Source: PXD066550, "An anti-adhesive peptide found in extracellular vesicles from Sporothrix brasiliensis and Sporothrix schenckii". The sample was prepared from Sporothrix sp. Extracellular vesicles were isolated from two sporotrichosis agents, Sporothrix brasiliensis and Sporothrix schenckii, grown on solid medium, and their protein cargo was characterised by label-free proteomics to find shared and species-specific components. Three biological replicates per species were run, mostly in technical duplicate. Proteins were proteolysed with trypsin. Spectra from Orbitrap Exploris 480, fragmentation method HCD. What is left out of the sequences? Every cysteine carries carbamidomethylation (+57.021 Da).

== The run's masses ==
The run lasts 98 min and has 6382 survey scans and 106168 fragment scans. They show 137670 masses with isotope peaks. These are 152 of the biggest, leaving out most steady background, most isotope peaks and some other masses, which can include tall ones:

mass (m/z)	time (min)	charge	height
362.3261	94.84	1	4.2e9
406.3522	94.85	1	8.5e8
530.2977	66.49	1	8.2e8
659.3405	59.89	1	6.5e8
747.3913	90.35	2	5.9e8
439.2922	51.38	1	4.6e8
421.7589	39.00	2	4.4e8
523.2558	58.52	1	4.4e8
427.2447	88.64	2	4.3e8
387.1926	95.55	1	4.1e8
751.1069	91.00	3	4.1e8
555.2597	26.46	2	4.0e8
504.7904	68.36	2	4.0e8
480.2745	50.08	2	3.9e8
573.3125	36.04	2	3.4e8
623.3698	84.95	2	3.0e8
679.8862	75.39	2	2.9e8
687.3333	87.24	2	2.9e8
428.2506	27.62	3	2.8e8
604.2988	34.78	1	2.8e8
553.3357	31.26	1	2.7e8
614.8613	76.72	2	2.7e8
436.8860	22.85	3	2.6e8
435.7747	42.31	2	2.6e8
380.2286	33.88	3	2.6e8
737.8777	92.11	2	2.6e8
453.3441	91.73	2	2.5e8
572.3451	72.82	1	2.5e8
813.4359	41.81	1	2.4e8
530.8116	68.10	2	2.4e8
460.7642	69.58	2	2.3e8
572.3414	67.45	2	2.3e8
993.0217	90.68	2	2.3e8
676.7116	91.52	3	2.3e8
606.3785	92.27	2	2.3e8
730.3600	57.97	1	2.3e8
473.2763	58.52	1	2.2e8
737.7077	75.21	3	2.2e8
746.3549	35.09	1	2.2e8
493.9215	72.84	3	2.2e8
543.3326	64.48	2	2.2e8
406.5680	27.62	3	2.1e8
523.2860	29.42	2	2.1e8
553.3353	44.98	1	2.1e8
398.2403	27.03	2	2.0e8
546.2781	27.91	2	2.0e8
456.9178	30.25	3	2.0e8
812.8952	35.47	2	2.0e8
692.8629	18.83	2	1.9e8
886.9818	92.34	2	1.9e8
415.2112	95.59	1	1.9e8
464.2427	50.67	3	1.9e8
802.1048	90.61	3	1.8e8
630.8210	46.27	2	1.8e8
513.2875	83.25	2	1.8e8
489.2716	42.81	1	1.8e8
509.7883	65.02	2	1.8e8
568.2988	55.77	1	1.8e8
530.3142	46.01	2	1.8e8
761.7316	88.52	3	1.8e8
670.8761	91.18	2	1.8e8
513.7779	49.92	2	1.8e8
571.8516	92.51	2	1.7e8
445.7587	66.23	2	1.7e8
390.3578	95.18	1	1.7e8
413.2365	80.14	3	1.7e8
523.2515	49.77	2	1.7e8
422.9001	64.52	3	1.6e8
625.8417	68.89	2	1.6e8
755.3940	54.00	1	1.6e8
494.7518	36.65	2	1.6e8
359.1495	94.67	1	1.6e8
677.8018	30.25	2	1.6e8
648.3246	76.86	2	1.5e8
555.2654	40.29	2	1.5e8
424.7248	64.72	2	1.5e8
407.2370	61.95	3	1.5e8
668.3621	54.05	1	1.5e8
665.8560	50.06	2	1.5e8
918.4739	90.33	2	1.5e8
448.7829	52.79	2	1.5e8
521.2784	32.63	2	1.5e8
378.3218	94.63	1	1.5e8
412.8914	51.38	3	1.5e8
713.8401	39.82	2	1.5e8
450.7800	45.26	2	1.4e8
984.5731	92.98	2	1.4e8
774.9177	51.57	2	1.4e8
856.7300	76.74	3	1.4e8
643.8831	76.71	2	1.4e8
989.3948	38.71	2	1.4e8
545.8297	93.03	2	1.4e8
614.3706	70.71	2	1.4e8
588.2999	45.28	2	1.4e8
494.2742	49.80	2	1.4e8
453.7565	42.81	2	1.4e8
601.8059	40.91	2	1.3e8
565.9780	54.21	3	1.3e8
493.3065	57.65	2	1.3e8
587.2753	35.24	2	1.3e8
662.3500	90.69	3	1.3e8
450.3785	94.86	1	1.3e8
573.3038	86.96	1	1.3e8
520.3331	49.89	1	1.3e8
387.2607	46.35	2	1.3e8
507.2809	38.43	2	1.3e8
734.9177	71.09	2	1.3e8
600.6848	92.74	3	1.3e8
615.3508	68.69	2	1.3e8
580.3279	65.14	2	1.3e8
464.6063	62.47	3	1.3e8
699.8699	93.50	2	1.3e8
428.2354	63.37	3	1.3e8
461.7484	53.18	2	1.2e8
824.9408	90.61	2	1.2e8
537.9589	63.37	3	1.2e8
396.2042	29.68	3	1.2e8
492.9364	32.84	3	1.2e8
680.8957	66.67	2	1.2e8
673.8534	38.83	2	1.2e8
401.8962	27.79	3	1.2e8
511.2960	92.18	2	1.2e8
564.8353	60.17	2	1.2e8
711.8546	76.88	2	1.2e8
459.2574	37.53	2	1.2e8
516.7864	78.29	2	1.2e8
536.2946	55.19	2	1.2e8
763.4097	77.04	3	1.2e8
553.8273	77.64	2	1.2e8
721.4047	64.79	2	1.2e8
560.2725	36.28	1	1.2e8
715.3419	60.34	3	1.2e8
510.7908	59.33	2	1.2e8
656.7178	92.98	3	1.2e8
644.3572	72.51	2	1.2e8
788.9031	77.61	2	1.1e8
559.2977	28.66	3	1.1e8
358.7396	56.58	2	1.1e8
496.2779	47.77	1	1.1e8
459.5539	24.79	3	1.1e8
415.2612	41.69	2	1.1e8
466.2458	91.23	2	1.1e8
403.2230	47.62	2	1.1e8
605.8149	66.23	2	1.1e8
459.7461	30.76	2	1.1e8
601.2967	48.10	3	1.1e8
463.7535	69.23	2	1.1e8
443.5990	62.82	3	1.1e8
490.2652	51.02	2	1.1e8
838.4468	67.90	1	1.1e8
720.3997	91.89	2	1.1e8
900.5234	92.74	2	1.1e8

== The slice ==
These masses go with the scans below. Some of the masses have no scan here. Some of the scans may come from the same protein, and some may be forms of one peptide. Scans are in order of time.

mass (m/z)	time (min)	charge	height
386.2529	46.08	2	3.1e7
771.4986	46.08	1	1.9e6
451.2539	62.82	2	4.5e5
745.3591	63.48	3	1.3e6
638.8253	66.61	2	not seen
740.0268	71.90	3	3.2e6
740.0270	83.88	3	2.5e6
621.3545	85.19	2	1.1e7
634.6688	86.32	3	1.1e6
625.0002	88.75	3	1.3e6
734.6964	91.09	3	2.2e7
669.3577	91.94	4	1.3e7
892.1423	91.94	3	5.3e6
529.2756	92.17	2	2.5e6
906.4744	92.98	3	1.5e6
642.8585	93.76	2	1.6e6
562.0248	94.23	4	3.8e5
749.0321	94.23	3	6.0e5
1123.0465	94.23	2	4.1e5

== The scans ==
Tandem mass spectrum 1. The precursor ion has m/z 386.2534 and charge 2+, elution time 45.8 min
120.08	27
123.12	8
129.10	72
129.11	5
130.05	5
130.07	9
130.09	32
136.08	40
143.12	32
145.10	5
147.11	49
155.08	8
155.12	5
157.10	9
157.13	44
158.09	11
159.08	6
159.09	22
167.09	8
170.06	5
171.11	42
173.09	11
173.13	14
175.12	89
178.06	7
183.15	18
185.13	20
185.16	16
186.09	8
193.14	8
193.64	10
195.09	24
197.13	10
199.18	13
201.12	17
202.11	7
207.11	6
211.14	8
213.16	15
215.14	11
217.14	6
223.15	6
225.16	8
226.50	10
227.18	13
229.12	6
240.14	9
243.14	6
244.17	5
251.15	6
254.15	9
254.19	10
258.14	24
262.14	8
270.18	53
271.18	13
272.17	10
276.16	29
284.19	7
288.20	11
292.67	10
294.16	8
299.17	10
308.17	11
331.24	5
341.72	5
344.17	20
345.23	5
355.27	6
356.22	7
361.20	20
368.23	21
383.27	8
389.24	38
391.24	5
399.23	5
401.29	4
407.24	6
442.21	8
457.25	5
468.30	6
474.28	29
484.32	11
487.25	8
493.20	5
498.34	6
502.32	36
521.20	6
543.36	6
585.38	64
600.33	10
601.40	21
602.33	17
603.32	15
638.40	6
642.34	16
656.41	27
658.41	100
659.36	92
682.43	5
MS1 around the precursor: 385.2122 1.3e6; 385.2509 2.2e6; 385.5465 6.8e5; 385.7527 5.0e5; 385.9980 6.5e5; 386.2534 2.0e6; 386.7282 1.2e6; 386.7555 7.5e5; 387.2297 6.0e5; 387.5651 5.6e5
Fragment matches:
147.11,y1 +K
276.16,y2 +E
389.24,y3 +L
502.32,y4 +L
601.40,y5 +V
658.41,y6 +G
171.11,b2 +LG
270.18,b3 +V
383.27,b4 +L
129.10,y1-H2O
130.09,y1-NH3
258.14,y2-H2O
143.12,a2
355.27,a4
Hits:
1. LGVLLEK	95%

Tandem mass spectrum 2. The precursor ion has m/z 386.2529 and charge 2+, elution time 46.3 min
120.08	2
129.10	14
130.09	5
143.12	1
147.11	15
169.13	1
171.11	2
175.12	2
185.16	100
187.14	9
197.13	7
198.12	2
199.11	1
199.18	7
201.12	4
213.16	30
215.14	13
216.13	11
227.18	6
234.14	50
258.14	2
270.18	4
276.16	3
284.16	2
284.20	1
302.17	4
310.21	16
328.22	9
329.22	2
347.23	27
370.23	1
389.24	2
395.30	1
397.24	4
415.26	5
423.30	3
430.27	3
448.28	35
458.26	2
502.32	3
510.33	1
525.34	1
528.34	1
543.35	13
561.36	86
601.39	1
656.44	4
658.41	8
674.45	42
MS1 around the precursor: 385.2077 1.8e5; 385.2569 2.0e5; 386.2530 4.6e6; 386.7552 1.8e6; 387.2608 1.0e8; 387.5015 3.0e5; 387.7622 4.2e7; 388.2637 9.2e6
The same precursor as scan 1. Shared peaks include scan 1's b2, b3, y1, y2, y3, y4, y5 and y6.
Fragment matches:
147.11,y1 +K
276.16,y2 +E
389.24,y3 +L
502.32,y4 +L
601.39,y5 +V
658.41,y6 +G
171.11,b2 +LG
270.18,b3 +V
129.10,y1-H2O
130.09,y1-NH3
258.14,y2-H2O
143.12,a2
Hits:
1. LGVLLEK	90%

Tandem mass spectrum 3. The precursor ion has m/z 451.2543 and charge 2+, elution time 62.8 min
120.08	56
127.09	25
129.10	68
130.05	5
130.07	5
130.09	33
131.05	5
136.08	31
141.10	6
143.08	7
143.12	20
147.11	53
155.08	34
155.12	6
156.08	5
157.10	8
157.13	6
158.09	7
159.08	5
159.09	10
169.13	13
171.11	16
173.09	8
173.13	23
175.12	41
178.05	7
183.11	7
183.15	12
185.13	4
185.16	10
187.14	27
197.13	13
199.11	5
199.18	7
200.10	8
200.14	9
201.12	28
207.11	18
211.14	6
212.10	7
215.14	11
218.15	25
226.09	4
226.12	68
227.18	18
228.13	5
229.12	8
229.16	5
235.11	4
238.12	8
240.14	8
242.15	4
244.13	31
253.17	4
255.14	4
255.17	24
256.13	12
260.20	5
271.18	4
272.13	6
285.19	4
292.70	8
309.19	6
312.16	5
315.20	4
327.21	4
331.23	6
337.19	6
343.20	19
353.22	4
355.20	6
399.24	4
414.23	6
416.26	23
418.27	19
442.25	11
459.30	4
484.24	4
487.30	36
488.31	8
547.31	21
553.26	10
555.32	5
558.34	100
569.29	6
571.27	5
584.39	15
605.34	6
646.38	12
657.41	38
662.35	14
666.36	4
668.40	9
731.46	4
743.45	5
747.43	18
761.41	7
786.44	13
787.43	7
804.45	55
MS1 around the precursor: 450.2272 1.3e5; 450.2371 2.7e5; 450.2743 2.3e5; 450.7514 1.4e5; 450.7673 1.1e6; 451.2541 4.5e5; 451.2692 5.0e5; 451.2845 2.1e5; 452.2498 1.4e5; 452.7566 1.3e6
Fragment matches:
147.11,y1 +K
218.15,y2 +A
331.23,y3 +L
418.27,y4 +S
547.31,y5 +E
646.38,y6 +V
747.43,y7 +T
804.45,y8 +G
155.08,b2 +PG
256.13,b3 +T
355.20,b4 +V
484.24,b5 +E
571.27,b6 +S
129.10,y1-H2O
130.09,y1-NH3
200.14,y2-H2O
201.12,y2-NH3
786.44,y8-H2O
787.43,y8-NH3
238.12,b3-H2O
337.19,b4-H2O
553.26,b6-H2O
127.09,a2
228.13,a3
327.21,a4
442.25,precursor-H2O^2+
Hits:
1. PGTVESLAK	99%

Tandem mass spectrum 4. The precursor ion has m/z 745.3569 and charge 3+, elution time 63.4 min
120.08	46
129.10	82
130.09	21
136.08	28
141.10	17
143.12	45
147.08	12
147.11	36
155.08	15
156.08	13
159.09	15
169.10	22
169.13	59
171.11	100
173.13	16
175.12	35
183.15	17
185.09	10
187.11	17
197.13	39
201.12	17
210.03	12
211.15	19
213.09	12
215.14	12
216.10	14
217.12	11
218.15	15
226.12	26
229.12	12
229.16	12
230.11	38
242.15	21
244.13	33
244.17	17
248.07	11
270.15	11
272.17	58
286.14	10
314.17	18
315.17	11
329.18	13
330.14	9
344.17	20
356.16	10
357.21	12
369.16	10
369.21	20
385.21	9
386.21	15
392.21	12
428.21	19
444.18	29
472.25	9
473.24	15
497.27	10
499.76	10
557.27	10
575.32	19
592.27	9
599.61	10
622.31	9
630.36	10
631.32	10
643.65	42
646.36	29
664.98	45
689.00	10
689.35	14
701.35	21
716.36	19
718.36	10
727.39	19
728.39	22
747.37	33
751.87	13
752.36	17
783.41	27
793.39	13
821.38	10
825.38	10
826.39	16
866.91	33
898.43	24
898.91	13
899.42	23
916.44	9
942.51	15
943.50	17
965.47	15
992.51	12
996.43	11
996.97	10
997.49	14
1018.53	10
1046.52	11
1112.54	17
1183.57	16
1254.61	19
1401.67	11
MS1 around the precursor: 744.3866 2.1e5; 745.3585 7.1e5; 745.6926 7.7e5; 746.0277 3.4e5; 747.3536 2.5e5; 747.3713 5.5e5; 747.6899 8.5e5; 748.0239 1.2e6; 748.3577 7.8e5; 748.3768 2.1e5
Fragment matches:
147.11,y1 +K
218.15,y2 +A
575.32,y5 +TQQ
646.36,y6 +A
783.41,y7 +H
392.21,y7^2+
898.43,y8 +D
997.49,y9 +V
1112.54,y10 +D
1183.57,y11 +A
1254.61,y12 +A
1401.67,y13 +F
701.35,y13^2+
751.87,y14^2+ +T
825.38,y15^2+ +M(+15.99)
898.91,y16^2+ +M(+15.99)
996.97,y18^2+ +PV
664.98,y18^3+
171.11,b2 +VA
242.15,b3 +A
129.10,y1-H2O
130.09,y1-NH3
201.12,y2-NH3
329.18,y3-NH3
229.12,y4-NH3^2+
315.17,y6-NH3^2+
793.39,y15-CH4SO^2+
866.91,y16-CH4SO^2+
821.38,b16-H2O^2+
143.12,a2
286.14,internal ADV
120.08,F immonium
Hits:
1. VAAPVM(+15.99)M(+15.99)TFAADVDHATQQAK	99%

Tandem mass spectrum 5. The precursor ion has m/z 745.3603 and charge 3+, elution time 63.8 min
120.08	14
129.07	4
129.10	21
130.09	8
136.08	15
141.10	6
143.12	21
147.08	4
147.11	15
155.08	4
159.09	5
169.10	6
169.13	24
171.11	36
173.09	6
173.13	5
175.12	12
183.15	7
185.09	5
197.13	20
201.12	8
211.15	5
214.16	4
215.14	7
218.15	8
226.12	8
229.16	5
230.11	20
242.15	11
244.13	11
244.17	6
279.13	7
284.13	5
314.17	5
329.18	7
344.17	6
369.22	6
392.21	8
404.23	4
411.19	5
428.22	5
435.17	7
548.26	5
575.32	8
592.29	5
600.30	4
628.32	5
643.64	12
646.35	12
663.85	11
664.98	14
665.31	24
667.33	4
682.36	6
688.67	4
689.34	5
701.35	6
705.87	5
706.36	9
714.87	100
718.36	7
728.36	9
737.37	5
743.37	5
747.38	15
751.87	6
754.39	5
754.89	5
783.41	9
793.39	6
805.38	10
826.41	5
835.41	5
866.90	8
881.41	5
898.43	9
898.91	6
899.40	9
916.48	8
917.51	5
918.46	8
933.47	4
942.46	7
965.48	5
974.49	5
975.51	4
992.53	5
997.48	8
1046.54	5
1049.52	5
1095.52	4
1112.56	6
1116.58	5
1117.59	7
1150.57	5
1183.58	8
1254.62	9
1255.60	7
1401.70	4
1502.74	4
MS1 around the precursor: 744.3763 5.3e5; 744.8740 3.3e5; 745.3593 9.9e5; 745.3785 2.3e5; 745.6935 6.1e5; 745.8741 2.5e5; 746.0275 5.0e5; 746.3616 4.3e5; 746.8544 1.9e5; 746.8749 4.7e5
Same precursor as scan 4 and at about the same time. Recurring here: scan 4's y7^2+, y8, y11, y12, y13^2+, y14^2+, y16^2+ and y18^3+.
Fragment matches:
147.11,y1 +K
218.15,y2 +A
575.32,y5 +TQQ
646.35,y6 +A
783.41,y7 +H
392.21,y7^2+
898.43,y8 +D
1183.58,y11 +ADV
592.29,y11^2+
1254.62,y12 +A
1401.70,y13 +F
701.35,y13^2+
1502.74,y14 +T
751.87,y14^2+
898.91,y16^2+ +M(+15.99)M(+15.99)
664.98,y18^3+ +PV
171.11,b2 +VA
242.15,b3 +A
129.10,y1-H2O
130.09,y1-NH3
201.12,y2-NH3
329.18,y3-NH3
881.41,y8-NH3
1095.52,y10-NH3
548.26,y10-NH3^2+
866.90,y16-CH4SO^2+
143.12,a2
214.16,a3
344.17,internal PVM(+15.99)
120.08,F immonium
665.31,y18^3+ 13C
Hits:
1. VAAPVM(+15.99)M(+15.99)TFAADVDHATQQAK	99%

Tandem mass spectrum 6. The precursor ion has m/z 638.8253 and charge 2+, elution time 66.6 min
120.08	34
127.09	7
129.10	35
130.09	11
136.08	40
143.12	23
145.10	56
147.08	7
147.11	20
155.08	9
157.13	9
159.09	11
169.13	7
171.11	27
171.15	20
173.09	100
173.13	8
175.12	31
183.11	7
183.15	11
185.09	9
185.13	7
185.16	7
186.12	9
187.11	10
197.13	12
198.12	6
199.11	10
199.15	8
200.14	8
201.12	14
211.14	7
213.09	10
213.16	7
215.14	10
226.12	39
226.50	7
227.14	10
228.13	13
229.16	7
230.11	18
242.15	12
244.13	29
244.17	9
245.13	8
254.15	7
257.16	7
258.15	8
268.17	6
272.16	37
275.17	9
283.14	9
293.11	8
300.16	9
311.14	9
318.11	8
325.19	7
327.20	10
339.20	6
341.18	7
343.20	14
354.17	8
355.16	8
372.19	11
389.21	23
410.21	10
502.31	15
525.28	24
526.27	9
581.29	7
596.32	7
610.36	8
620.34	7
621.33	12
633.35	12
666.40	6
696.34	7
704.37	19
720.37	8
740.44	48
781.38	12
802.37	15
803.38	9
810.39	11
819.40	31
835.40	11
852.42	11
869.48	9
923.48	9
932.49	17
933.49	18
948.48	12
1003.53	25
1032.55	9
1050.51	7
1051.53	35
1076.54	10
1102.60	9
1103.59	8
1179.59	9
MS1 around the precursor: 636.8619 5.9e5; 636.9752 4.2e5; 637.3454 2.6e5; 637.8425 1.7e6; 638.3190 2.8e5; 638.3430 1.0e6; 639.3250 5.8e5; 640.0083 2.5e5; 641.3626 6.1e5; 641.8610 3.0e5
Fragment matches:
175.12,y1 +R
696.34,y5
810.39,y6 +N
923.48,y7 +I
1051.53,y9 +GA
526.27,y9^2+
1179.59,y10 +Q
226.12,b2 +PQ
283.14,b3 +G
354.17,b4 +A
581.29,b6 +IN
198.12,a2
120.08,F immonium
159.09,W immonium
Hits:
1. PQGAINTSFWR	99%

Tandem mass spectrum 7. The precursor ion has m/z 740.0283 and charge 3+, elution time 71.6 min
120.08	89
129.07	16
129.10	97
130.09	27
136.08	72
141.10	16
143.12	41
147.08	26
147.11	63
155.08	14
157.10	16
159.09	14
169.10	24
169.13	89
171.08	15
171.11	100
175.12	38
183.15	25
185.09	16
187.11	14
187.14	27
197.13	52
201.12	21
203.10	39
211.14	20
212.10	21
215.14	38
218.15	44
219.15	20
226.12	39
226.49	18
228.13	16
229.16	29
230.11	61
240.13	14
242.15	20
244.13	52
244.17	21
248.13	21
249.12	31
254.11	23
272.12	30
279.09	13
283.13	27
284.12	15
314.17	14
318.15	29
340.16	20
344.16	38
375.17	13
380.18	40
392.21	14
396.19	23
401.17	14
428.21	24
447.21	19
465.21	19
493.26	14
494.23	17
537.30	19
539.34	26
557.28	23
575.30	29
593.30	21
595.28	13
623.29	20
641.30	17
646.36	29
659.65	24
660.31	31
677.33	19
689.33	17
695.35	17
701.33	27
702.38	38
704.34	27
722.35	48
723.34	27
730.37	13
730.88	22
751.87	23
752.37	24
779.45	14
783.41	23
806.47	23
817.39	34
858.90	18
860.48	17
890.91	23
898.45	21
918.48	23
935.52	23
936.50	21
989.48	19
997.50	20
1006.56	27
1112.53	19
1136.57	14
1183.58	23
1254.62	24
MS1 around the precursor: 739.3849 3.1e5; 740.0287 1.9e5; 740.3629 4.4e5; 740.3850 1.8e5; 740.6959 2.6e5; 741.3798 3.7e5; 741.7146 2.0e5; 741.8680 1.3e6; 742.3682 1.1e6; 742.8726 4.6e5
Relative to scan 4, the neutral mass is about 15.99 Da lighter. The peaks in common include scan 4's y7^2+, y8, y9, y10, y11, y12, y13^2+ and y14^2+. Moved by the same mass, divided by the ion's charge: that scan's y16^2+ to 890.91, y18^3+ to 659.65.
Fragment matches:
147.11,y1 +K
218.15,y2 +A
646.36,y6
783.41,y7 +H
392.21,y7^2+
898.45,y8 +D
997.50,y9 +V
1112.53,y10 +D
1183.58,y11 +A
1254.62,y12 +A
701.33,y13^2+ +F
751.87,y14^2+ +T
890.91,y16^2+ +MM(+15.99)
659.65,y18^3+ +PV
171.11,b2 +VA
242.15,b3 +A
817.39,b8
129.10,y1-H2O
130.09,y1-NH3
201.12,y2-NH3
858.90,y16-CH4SO^2+
143.12,a2
240.13,internal AAP
401.17,internal ADVD
120.08,F immonium
752.37,y14^2+ 13C
Hits:
1. VAAPVMM(+15.99)TFAADVDHATQQAK	50%
2. VAAPVM(+15.99)MTFAADVDHATQQAK	45%

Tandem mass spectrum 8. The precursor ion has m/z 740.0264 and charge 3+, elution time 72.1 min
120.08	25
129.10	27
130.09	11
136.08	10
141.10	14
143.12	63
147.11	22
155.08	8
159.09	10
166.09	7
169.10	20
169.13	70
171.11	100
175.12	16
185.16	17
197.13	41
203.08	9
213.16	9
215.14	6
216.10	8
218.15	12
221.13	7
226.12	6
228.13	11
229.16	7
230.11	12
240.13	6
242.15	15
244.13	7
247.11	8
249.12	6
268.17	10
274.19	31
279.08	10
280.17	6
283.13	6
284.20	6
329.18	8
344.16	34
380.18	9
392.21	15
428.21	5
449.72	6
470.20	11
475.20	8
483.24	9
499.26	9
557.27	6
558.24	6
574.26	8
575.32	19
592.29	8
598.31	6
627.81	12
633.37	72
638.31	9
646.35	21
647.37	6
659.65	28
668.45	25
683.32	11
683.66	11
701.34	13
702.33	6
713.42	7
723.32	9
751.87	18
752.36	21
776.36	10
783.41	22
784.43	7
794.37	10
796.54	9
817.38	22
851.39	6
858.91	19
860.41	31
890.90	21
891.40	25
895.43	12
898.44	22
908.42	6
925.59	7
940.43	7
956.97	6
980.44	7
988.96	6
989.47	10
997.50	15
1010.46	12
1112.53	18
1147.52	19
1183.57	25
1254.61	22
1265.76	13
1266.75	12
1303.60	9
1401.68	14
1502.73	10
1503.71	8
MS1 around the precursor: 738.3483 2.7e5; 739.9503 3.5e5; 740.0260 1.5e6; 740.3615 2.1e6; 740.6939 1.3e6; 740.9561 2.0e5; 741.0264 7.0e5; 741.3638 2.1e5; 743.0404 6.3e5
Compared with scan 4, the neutral mass is about 15.99 Da lighter. The peaks in common include scan 4's y8, y9, y10, y11, y12, y13, y13^2+ and y14^2+. Shifted by that mass, divided by the ion's charge: scan 4's y16^2+ to 890.90, y18^2+ to 988.96, y18^3+ to 659.65.
Fragment matches:
147.11,y1 +K
218.15,y2 +A
575.32,y5 +TQQ
646.35,y6 +A
783.41,y7 +H
392.21,y7^2+
898.44,y8 +D
449.72,y8^2+
997.50,y9 +V
499.26,y9^2+
1112.53,y10 +D
1183.57,y11 +A
592.29,y11^2+
1254.61,y12 +A
627.81,y12^2+
1401.68,y13 +F
701.34,y13^2+
1502.73,y14 +T
751.87,y14^2+
890.90,y16^2+ +M(+15.99)M
940.43,y17^2+ +V
988.96,y18^2+ +P
659.65,y18^3+
171.11,b2 +VA
242.15,b3 +A
129.10,y1-H2O
130.09,y1-NH3
329.18,y3-NH3
858.91,y16-CH4SO^2+
956.97,y18-CH4SO^2+
980.44,y18-NH3^2+
143.12,a2
240.13,internal AAP
268.17,internal APV
344.16,internal PVM(+15.99)
723.32,internal PVM(+15.99)MTF
120.08,F immonium
752.36,y14^2+ 13C
891.40,y16^2+ 13C
989.47,y18^2+ 13C
Hits:
1. VAAPVM(+15.99)MTFAADVDHATQQAK	55%
2. VAAPVMM(+15.99)TFAADVDHATQQAK	45%

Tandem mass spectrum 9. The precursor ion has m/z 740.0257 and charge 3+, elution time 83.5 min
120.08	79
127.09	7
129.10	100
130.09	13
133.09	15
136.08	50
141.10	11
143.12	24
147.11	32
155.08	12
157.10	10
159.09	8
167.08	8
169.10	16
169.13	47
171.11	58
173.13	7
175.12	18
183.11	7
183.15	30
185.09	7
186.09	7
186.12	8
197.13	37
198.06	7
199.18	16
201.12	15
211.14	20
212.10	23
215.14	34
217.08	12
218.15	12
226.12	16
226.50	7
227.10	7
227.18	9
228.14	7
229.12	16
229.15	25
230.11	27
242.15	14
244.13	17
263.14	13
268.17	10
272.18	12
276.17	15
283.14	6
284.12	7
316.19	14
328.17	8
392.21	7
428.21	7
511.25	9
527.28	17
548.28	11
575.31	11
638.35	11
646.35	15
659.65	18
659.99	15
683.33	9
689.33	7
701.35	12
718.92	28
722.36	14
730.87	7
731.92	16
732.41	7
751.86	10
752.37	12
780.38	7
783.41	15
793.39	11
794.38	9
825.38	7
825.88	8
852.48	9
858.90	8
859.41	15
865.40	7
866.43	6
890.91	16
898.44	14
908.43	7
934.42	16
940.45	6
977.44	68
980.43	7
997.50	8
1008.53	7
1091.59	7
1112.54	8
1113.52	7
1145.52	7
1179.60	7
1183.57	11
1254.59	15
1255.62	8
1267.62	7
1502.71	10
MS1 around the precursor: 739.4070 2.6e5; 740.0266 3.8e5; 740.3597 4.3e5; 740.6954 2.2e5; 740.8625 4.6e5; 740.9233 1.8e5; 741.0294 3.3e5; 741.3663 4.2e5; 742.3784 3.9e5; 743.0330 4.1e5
Against scan 4, the neutral mass is about 15.99 Da lighter. Shared peaks include that scan's y8, y9, y10, y11, y12, y13^2+, y14^2+ and y15^2+. Moved by the same mass, divided by the ion's charge: scan 4's y16^2+ to 890.91, y18^3+ to 659.65.
Fragment matches:
147.11,y1 +K
218.15,y2 +A
575.31,y5 +TQQ
646.35,y6 +A
783.41,y7 +H
392.21,y7^2+
898.44,y8 +D
997.50,y9 +V
1112.54,y10 +D
1183.57,y11 +A
1254.59,y12 +A
701.35,y13^2+ +F
1502.71,y14 +T
751.86,y14^2+
825.38,y15^2+ +M(+15.99)
890.91,y16^2+ +M
940.45,y17^2+ +V
659.65,y18^3+ +P
171.11,b2 +VA
242.15,b3 +A
129.10,y1-H2O
130.09,y1-NH3
201.12,y2-NH3
229.12,y4-NH3^2+
858.90,y16-CH4SO^2+
908.43,y17-CH4SO^2+
980.43,y18-NH3^2+
143.12,a2
268.17,internal APV
328.17,internal PVM
120.08,F immonium
752.37,y14^2+ 13C
825.88,y15^2+ 13C
859.41,y16-CH4SO^2+ 13C
Hits:
1. VAAPVMM(+15.99)TFAADVDHATQQAK	90%
2. VAAPVM(+15.99)MTFAADVDHATQQAK	5%

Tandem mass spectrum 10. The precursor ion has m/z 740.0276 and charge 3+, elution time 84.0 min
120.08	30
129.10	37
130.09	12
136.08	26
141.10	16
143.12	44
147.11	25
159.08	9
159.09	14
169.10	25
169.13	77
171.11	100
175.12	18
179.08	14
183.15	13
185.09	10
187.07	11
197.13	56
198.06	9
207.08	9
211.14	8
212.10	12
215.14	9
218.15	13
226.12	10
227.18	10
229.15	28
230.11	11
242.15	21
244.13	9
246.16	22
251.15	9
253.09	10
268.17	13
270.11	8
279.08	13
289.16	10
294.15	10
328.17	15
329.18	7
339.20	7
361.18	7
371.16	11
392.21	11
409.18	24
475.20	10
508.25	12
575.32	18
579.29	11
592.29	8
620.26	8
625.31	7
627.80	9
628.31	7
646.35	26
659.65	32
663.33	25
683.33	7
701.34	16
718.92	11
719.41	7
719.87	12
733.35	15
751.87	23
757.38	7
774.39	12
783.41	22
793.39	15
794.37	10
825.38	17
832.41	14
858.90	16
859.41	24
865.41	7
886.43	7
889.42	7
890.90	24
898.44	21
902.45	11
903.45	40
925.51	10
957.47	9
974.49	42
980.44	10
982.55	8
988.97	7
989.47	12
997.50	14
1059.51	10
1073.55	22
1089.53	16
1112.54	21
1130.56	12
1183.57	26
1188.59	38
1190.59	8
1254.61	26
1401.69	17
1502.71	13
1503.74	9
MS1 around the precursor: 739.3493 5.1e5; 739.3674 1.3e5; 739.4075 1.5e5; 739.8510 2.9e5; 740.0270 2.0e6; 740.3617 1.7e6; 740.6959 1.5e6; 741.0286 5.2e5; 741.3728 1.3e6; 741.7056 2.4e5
The same precursor as scan 9 and at about the same time. Recurring here: scan 9's y11, y12, y13^2+, y14, y14^2+, y15^2+, y16^2+ and y18^3+.
Fragment matches:
147.11,y1 +K
218.15,y2 +A
575.32,y5 +TQQ
646.35,y6 +A
783.41,y7 +H
392.21,y7^2+
898.44,y8 +D
997.50,y9 +V
1112.54,y10 +D
1183.57,y11 +A
592.29,y11^2+
1254.61,y12 +A
627.80,y12^2+
1401.69,y13 +F
701.34,y13^2+
1502.71,y14 +T
751.87,y14^2+
825.38,y15^2+ +M(+15.99)
890.90,y16^2+ +M
988.97,y18^2+ +PV
659.65,y18^3+
171.11,b2 +VA
242.15,b3 +A
339.20,b4 +P
129.10,y1-H2O
130.09,y1-NH3
329.18,y3-NH3
793.39,y15-CH4SO^2+
858.90,y16-CH4SO^2+
980.44,y18-NH3^2+
143.12,a2
268.17,internal APV
475.20,internal PVMM(+15.99)
120.08,F immonium
859.41,y16-CH4SO^2+ 13C
989.47,y18^2+ 13C
Hits:
1. VAAPVMM(+15.99)TFAADVDHATQQAK	90%
2. VAAPVM(+15.99)MTFAADVDHATQQAK	5%

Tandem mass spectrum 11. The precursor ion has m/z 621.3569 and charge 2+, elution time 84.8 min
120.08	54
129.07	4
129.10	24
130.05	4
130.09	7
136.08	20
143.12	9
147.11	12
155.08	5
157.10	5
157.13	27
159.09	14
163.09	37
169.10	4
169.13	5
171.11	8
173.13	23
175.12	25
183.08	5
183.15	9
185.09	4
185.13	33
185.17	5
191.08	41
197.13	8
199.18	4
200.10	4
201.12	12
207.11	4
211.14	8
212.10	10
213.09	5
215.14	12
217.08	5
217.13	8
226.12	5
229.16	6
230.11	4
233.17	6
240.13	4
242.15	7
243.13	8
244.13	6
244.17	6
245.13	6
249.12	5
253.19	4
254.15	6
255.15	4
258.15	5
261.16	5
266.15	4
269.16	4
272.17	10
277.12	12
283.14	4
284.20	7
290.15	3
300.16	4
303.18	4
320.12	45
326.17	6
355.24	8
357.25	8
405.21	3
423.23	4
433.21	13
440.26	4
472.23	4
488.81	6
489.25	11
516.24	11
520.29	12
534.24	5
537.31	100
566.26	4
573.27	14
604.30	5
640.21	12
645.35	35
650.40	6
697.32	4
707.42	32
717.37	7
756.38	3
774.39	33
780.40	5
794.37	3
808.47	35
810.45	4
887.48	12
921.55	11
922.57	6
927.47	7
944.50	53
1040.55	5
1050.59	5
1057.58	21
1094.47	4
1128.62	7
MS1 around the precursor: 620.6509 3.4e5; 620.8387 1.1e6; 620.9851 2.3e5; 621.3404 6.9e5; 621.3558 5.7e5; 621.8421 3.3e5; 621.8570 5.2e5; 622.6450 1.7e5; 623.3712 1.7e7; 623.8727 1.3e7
Fragment matches:
175.12,y1 +R
303.18,y2 +Q
645.35,y5 +GVW
774.39,y6 +E
887.48,y7 +L
944.50,y8 +G
1057.58,y9 +L
1128.62,y10 +A
185.13,b2 +LA
355.24,b4 +LG
472.23,y3-NH3
756.38,y6-H2O
927.47,y8-NH3
1040.55,y9-NH3
520.29,y9-H2O^2+
157.13,a2
242.15,internal ALG
284.20,internal LGL
300.16,internal GLE
159.09,W immonium
Hits:
1. LALGLEGVWQR	99%

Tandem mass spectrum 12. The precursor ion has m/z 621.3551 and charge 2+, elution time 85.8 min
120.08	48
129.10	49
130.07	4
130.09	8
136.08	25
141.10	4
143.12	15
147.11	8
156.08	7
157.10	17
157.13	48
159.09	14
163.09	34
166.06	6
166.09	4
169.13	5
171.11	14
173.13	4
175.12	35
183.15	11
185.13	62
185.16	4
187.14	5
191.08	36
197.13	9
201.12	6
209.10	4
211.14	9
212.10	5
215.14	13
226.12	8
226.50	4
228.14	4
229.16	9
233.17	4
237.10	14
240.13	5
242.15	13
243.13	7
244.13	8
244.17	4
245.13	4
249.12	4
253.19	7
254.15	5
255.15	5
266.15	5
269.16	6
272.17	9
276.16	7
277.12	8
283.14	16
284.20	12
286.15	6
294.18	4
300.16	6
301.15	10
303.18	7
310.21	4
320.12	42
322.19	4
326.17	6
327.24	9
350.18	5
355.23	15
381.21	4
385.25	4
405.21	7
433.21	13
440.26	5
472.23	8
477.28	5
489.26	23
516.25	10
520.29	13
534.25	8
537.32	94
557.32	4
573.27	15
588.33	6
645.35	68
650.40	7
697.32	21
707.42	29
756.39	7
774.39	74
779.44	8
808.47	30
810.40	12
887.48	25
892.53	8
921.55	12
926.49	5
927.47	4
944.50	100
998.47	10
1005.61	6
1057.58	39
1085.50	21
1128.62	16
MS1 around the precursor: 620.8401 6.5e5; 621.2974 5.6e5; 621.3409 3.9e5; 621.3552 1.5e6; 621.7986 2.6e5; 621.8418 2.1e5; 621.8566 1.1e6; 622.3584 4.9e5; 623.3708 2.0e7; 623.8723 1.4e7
The same precursor as scan 11. The peaks in common include that scan's y1, y2, y5, y6, y7, y8, y9 and y10.
Fragment matches:
175.12,y1 +R
303.18,y2 +Q
489.26,y3 +W
588.33,y4 +V
645.35,y5 +G
774.39,y6 +E
887.48,y7 +L
944.50,y8 +G
1057.58,y9 +L
1128.62,y10 +A
185.13,b2 +LA
355.23,b4 +LG
286.15,y2-NH3
472.23,y3-NH3
926.49,y8-H2O
927.47,y8-NH3
520.29,y9-H2O^2+
157.13,a2
327.24,a4
242.15,internal ALG
284.20,internal LGL
300.16,internal GLE
159.09,W immonium
Hits:
1. LALGLEGVWQR	99%

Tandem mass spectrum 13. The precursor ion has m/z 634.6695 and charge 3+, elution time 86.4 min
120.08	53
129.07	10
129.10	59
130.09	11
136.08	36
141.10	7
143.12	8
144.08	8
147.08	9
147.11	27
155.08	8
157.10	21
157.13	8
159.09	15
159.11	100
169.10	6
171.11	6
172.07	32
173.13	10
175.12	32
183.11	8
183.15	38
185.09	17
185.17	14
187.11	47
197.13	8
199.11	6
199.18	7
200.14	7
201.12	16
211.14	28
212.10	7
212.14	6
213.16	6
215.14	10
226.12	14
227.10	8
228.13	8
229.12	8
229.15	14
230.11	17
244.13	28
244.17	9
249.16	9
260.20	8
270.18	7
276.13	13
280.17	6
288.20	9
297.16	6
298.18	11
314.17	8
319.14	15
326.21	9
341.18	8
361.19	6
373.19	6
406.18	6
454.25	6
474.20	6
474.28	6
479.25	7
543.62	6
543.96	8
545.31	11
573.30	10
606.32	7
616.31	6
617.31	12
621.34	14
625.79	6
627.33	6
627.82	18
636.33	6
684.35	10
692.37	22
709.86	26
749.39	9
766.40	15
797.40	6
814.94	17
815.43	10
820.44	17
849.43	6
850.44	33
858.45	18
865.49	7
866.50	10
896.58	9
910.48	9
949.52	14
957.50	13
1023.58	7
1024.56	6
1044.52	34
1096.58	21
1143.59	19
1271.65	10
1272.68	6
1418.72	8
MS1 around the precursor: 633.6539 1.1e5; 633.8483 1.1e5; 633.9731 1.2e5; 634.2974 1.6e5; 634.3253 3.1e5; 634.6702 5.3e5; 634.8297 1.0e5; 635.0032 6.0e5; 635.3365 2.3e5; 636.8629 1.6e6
Fragment matches:
175.12,y1 +R
361.19,y3 +GE
545.31,y5 +AL
692.37,y6 +F
820.44,y7 +Q
957.50,y8 +H
479.25,y8^2+
1044.52,y9 +S
1143.59,y10 +V
1271.65,y11 +Q
636.33,y11^2+
1418.72,y12 +F
709.86,y12^2+
766.40,y13^2+ +L
814.94,y14^2+ +P
543.62,y14^3+
858.45,y15^2+ +S
187.11,b2 +SV
627.33,y11-H2O^2+
627.82,y11-NH3^2+
849.43,y15-H2O^2+
169.10,b2-H2O
159.11,a2
280.17,internal SPL-H2O
298.18,internal SPL
120.08,F immonium
543.96,y14^3+ 13C
Hits:
1. SVSPLFQVSHQFALGER	99%

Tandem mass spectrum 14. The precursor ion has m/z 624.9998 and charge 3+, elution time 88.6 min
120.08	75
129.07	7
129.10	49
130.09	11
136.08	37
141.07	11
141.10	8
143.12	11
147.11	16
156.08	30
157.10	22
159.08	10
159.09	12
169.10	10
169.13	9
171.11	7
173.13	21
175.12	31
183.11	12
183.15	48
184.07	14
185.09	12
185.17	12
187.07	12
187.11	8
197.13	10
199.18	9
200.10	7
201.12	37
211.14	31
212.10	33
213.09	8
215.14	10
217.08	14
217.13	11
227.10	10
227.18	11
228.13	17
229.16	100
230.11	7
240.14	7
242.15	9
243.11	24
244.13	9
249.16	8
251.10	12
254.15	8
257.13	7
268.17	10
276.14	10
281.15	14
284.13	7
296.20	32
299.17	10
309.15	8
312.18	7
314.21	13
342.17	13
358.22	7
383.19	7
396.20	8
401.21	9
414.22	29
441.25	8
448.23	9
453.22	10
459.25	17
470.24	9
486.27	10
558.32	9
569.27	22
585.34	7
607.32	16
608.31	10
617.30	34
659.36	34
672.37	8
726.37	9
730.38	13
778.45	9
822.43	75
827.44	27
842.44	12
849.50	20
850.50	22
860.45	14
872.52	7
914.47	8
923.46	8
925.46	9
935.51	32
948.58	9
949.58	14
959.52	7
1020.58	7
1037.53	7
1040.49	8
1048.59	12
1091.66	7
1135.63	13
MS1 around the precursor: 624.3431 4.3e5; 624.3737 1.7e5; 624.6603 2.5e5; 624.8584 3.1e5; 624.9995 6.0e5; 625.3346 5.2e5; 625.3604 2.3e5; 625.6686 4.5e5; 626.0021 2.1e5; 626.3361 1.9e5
Fragment matches:
156.08,y1 +H
243.11,y2 +S
342.17,y3 +V
470.24,y4 +Q
617.30,y5 +F
730.38,y6 +L
827.44,y7 +P
414.22,y7^2+
914.47,y8 +S
187.07,b2 +AD
401.21,b4 +LT
860.45,b8
959.52,b9 +V
383.19,b4-H2O
842.44,b8-H2O
159.08,a2
358.22,internal PLF
486.27,internal PLFQ
585.34,internal PLFQV
672.37,internal PLFQVS
120.08,F immonium
Hits:
1. ADLTKPFSVSPLFQVSH	99%

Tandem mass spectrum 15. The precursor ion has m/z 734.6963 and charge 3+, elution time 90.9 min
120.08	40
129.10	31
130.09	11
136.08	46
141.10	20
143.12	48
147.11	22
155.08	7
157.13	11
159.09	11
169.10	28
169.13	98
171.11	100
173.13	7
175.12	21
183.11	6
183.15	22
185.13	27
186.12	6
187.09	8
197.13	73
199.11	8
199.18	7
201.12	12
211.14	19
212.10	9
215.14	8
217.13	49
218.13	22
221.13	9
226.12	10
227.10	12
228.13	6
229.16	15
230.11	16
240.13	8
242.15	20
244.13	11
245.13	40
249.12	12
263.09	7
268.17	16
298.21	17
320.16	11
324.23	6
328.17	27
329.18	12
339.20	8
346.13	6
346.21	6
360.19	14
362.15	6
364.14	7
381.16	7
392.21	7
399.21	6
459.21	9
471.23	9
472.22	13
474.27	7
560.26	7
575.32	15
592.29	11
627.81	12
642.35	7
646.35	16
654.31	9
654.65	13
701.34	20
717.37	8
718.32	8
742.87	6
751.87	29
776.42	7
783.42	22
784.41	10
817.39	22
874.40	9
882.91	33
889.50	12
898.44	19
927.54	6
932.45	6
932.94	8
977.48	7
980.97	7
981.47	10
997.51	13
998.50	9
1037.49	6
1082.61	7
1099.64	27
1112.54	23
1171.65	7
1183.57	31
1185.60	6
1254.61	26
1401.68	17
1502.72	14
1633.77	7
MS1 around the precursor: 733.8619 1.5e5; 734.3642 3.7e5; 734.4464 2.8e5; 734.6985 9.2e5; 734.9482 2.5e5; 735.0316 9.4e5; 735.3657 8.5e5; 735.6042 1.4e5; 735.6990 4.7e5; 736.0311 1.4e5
Relative to scan 9, this peptide measures about 15.99 Da lighter. Shared peaks include that scan's y8, y9, y10, y11, y12, y13^2+, y14 and y14^2+. Shifted by that mass, divided by the ion's charge: scan 9's y15^2+ to 817.39, y16^2+ to 882.91, y17^2+ to 932.45, y18^3+ to 654.31.
Fragment matches:
147.11,y1 +K
346.21,y3 +QA
474.27,y4 +Q
575.32,y5 +T
646.35,y6 +A
783.42,y7 +H
392.21,y7^2+
898.44,y8 +D
997.51,y9 +V
1112.54,y10 +D
1183.57,y11 +A
592.29,y11^2+
1254.61,y12 +A
627.81,y12^2+
1401.68,y13 +F
701.34,y13^2+
1502.72,y14 +T
751.87,y14^2+
1633.77,y15 +M
817.39,y15^2+
882.91,y16^2+ +M
932.45,y17^2+ +V
980.97,y18^2+ +P
654.31,y18^3+
171.11,b2 +VA
242.15,b3 +A
339.20,b4 +P
129.10,y1-H2O
130.09,y1-NH3
201.12,y2-NH3
329.18,y3-NH3
742.87,y14-H2O^2+
874.40,y16-NH3^2+
143.12,a2
240.13,internal AAP
268.17,internal APV
320.16,internal TFA
328.17,internal PVM
346.13,internal MMT-H2O
362.15,internal VMM
364.14,internal MMT
459.21,internal PVMM
560.26,internal PVMMT
120.08,F immonium
654.65,y18^3+ 13C
932.94,y17^2+ 13C
981.47,y18^2+ 13C
Hits:
1. VAAPVMMTFAADVDHATQQAK	99%

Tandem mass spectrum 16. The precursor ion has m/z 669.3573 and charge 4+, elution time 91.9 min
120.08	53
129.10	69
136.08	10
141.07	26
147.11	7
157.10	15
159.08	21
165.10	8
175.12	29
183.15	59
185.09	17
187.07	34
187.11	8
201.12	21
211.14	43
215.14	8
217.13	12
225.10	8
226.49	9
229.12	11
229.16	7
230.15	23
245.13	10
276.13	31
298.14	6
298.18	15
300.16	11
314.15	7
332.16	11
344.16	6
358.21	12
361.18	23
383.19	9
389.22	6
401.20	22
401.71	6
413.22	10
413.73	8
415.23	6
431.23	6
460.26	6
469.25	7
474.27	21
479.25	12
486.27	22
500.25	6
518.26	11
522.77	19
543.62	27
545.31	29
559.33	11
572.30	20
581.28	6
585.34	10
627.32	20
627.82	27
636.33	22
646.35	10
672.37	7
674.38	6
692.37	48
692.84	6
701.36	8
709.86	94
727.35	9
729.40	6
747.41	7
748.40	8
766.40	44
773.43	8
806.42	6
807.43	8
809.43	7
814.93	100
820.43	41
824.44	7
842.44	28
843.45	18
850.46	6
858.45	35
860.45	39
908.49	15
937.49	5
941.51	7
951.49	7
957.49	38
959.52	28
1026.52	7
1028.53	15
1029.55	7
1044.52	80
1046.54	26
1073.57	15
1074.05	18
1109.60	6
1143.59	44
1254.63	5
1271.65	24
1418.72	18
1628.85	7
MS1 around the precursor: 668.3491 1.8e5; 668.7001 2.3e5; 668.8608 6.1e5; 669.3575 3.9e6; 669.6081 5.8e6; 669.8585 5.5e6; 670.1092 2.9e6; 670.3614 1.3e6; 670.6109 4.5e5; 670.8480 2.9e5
Relative to scan 13, the neutral mass is about 772.41 Da heavier. Shared peaks include scan 13's y9, y11, y11^2+, y12, y12^2+, y14^2+, y14^3+ and y15^2+. Shifted by that mass: that scan's b2 to 959.52 (b9 here).
Fragment matches:
175.12,y1 +R
361.18,y3 +GE
474.27,y4 +L
545.31,y5 +A
692.37,y6 +F
820.43,y7 +Q
957.49,y8 +H
479.25,y8^2+
1044.52,y9 +S
522.77,y9^2+
1271.65,y11 +QV
636.33,y11^2+
1418.72,y12 +F
709.86,y12^2+
1628.85,y14 +PL
814.93,y14^2+
543.62,y14^3+
858.45,y15^2+ +S
951.49,y17^2+ +SV
1073.57,y19^2+ +PF
187.07,b2 +AD
300.16,b3 +L
401.20,b4 +T
773.43,b7 +KPF
860.45,b8 +S
959.52,b9 +V
1046.54,b10 +S
1143.59,b11 +P
572.30,b11^2+
766.40,b14^2+ +LFQ
344.16,y3-NH3
401.71,y7-H2O^2+
1026.52,y9-H2O
1254.63,y11-NH3
627.32,y11-H2O^2+
627.82,y11-NH3^2+
701.36,y12-NH3^2+
806.42,y14-NH3^2+
383.19,b4-H2O
842.44,b8-H2O
941.51,b9-H2O
1028.53,b10-H2O
807.43,b15-NH3^2+
850.46,b16-H2O^2+
159.08,a2
157.10,internal SP-CO
183.15,internal PL-CO
185.09,internal SP
187.11,internal SV
201.12,internal DL-CO
211.14,internal PL
215.14,internal LT
217.13,internal PF-CO
225.10,internal SH
229.12,internal DL
230.15,internal TK
245.13,internal PF
276.13,internal FQ
298.18,internal SPL
314.15,internal PFS-H2O
332.16,internal PFS
358.21,internal PLF
389.22,internal LFQ
431.23,internal PFSV
486.27,internal PLFQ
518.26,internal PFSVS
585.34,internal PLFQV
672.37,internal PLFQVS
120.08,F immonium
Hits:
1. ADLTKPFSVSPLFQVSHQFALGER	99%

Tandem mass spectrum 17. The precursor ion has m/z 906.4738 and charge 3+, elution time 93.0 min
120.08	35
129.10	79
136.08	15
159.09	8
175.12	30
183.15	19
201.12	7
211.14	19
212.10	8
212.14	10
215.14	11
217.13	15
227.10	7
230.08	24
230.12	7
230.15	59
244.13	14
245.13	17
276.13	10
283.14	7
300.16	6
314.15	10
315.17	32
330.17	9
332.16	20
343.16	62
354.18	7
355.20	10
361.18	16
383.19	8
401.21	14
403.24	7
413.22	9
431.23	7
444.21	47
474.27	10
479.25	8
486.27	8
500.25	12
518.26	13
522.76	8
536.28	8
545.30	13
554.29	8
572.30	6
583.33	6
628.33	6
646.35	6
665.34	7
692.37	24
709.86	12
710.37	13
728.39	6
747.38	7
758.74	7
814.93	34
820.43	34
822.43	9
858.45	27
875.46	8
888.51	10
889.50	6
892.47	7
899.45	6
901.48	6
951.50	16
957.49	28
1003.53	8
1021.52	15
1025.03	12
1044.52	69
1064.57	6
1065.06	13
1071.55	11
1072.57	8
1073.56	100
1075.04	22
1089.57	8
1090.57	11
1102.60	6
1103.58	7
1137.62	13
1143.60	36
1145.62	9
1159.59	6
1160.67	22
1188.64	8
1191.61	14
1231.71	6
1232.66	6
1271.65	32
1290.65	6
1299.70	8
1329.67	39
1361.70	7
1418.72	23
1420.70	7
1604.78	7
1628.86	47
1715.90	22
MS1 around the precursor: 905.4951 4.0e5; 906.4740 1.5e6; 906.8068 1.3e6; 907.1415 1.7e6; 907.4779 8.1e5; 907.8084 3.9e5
Compared with scan 16, the neutral mass is about 43.00 Da heavier. Shared peaks include that scan's y11, y12, y12^2+, y14, y14^2+, y15^2+, y17^2+ and y19^2+. Moved by the same mass: that scan's b2 to 230.08, b3 to 343.16, b4 to 444.21.
Fragment matches:
175.12,y1 +R
361.18,y3 +GE
474.27,y4 +L
545.30,y5 +A
692.37,y6 +F
820.43,y7 +Q
957.49,y8 +H
479.25,y8^2+
1044.52,y9 +S
522.76,y9^2+
1143.60,y10 +V
1271.65,y11 +Q
1418.72,y12 +F
709.86,y12^2+
1628.86,y14 +PL
814.93,y14^2+
1715.90,y15 +S
858.45,y15^2+
951.50,y17^2+ +SV
1025.03,y18^2+ +F
1073.56,y19^2+ +P
1137.62,y20^2+ +K
230.08,b2 +(+43.01)-AD
343.16,b3 +L
444.21,b4 +T
572.30,b5 +K
1089.57,b10
1299.70,b12 +PL
1065.06,y19-NH3^2+
554.29,b5-H2O
1071.55,b10-H2O
536.28,b10-H2O^2+
315.17,a3
183.15,internal PL-CO
211.14,internal PL
212.14,internal TK-H2O
215.14,internal LT
217.13,internal PF-CO
230.15,internal TK
245.13,internal PF
276.13,internal FQ
300.16,internal LGE
314.15,internal PFS-H2O
330.17,internal DLT
332.16,internal PFS
431.23,internal PFSV
486.27,internal PLFQ
518.26,internal PFSVS
120.08,F immonium
710.37,y12^2+ 13C
Hits:
1. (+43.01)-ADLTKPFSVSPLFQVSHQFALGER	85%
2. something else	15%

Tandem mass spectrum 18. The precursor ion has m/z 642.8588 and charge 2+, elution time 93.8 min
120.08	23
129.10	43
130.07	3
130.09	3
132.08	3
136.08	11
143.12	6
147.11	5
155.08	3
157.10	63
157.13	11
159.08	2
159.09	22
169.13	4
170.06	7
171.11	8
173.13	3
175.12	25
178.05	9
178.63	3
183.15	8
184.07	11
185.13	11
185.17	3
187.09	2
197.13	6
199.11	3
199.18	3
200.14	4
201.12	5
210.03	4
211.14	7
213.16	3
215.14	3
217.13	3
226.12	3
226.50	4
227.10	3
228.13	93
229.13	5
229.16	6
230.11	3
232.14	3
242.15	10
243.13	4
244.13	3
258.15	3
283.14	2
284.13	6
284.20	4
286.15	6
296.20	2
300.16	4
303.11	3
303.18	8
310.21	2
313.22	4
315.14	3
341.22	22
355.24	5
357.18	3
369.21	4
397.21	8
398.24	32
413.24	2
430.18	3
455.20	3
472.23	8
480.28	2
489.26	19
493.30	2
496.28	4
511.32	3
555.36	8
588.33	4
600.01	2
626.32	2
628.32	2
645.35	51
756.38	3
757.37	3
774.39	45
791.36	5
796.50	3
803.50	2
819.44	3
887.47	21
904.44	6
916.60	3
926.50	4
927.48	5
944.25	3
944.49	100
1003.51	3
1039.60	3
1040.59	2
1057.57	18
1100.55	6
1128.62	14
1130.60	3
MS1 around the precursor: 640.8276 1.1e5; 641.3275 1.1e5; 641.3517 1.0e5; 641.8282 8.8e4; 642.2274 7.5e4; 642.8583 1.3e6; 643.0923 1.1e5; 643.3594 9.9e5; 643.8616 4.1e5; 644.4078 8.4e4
Compared with scan 11, this peptide measures about 43.00 Da heavier. Recurring here: that scan's y1, y2, y5, y6, y7, y8, y9 and y10. Shifted by that mass: that scan's b2 to 228.13, b4 to 398.24.
Fragment matches:
175.12,y1 +R
303.18,y2 +Q
489.26,y3 +W
588.33,y4 +V
645.35,y5 +G
774.39,y6 +E
887.47,y7 +L
944.49,y8 +G
1057.57,y9 +L
1128.62,y10 +A
157.10,b1 +(+43.01)-L
228.13,b2 +A
341.22,b3 +L
398.24,b4 +G
511.32,b5 +L
286.15,y2-NH3
472.23,y3-NH3
628.32,y5-NH3
756.38,y6-H2O
757.37,y6-NH3
129.10,a1
200.14,a2
313.22,a3
143.12,internal LG-CO
157.13,internal AL-CO
171.11,internal LG
185.13,internal AL
215.14,internal LE-CO
242.15,internal ALG
243.13,internal LE
284.20,internal LGL
300.16,internal GLE
315.14,internal WQ
355.24,internal ALGL
357.18,internal GLEG
413.24,internal LGLE
159.09,W immonium
Hits:
1. (+43.01)-LALGLEGVWQR	90%

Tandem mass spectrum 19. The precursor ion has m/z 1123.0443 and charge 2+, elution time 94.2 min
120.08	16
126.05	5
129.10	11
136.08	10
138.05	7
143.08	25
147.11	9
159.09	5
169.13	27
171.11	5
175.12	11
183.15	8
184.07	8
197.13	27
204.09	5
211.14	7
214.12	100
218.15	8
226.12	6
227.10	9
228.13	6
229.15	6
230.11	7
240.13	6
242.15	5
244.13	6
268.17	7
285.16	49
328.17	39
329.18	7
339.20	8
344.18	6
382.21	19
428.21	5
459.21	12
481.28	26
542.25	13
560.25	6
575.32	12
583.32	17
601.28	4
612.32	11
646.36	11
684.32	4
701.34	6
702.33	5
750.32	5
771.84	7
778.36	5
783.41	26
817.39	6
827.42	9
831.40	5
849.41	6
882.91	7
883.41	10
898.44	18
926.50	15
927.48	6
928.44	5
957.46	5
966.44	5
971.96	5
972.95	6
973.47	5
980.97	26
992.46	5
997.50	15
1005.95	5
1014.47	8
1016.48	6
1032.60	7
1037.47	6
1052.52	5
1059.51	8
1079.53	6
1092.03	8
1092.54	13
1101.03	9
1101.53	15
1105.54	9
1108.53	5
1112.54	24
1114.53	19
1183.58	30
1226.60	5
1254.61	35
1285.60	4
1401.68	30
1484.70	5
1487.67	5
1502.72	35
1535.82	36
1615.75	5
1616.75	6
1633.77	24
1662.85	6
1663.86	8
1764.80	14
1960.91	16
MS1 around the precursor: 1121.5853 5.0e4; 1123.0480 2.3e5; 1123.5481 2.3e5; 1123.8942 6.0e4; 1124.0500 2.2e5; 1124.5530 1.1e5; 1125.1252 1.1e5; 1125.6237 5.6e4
Compared with scan 15, the neutral mass is about 43.01 Da heavier. Recurring here: scan 15's y12, y13, y13^2+, y14, y15, y15^2+, y16^2+ and y18^2+. Shifted by that mass: scan 15's b2 to 214.12, b3 to 285.16, b4 to 382.21.
Fragment matches:
147.11,y1 +K
218.15,y2 +A
575.32,y5 +TQQ
783.41,y7 +HA
898.44,y8 +D
997.50,y9 +V
1112.54,y10 +D
1183.58,y11 +A
1254.61,y12 +A
1401.68,y13 +F
701.34,y13^2+
1502.72,y14 +T
1633.77,y15 +M
817.39,y15^2+
1764.80,y16 +M
882.91,y16^2+
1960.91,y18 +PV
980.97,y18^2+
1016.48,y19^2+ +A
143.08,b1 +(+43.01)-V
214.12,b2 +A
285.16,b3 +A
382.21,b4 +P
481.28,b5 +V
612.32,b6 +M
1014.47,b19^2+
129.10,y1-H2O
1484.70,y14-H2O
1615.75,y15-H2O
1616.75,y15-NH3
971.96,y18-H2O^2+
973.47,b9-H2O
1005.95,b19-NH3^2+
1114.53,precursor-NH3^2+
169.13,internal PV-CO
197.13,internal PV
230.11,internal TQ
240.13,internal AAP
268.17,internal APV
328.17,internal PVM
339.20,internal AAPV
459.21,internal PVMM
120.08,F immonium
883.41,y16^2+ 13C
Hits:
1. (+43.01)-VAAPVMMTFAADVDHATQQAK	85%
2. something else	15%

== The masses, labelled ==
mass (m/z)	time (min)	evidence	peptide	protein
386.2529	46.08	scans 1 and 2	LGVLLEK	TOM40
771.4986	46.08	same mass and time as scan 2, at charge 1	LGVLLEK	TOM40
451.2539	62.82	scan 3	PGTVESLAK	TOM40
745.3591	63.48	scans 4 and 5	VAAPVM(+15.99)M(+15.99)TFAADVDHATQQAK	TOM40
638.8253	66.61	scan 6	PQGAINTSFWR	TOM40
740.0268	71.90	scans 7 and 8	VAAPVM(+15.99)MTFAADVDHATQQAK (site uncertain)	TOM40
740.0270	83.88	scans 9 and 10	VAAPVMM(+15.99)TFAADVDHATQQAK (site uncertain)	TOM40
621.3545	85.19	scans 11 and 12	LALGLEGVWQR	TOM40
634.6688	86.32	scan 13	SVSPLFQVSHQFALGER	TOM40
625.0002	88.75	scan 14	ADLTKPFSVSPLFQVSH	TOM40
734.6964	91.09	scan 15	VAAPVMMTFAADVDHATQQAK	TOM40
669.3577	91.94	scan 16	ADLTKPFSVSPLFQVSHQFALGER	TOM40
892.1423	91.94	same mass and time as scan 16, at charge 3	ADLTKPFSVSPLFQVSHQFALGER	TOM40
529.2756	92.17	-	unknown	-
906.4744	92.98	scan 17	(+43.01)-ADLTKPFSVSPLFQVSHQFALGER	TOM40
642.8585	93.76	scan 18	(+43.01)-LALGLEGVWQR	TOM40
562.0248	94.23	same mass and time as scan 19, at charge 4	(+43.01)-VAAPVMMTFAADVDHATQQAK	TOM40
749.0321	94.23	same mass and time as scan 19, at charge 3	(+43.01)-VAAPVMMTFAADVDHATQQAK	TOM40
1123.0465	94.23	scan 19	(+43.01)-VAAPVMMTFAADVDHATQQAK	TOM40

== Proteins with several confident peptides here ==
- Scans 1, 2, 3, 4, 5, 6, 7, 8, 9, 10, 11, 12, 13, 14, 15, 16, 17, 18 and 19: 8 peptides of Translocase of outer mitochondrial membrane (TOM40, A0ABP0DX82, Sporothrix epigloea). These scans cover residues 44-52, 70-93, 192-202, 232-242, 301-307 and 309-329 of its 361 residues.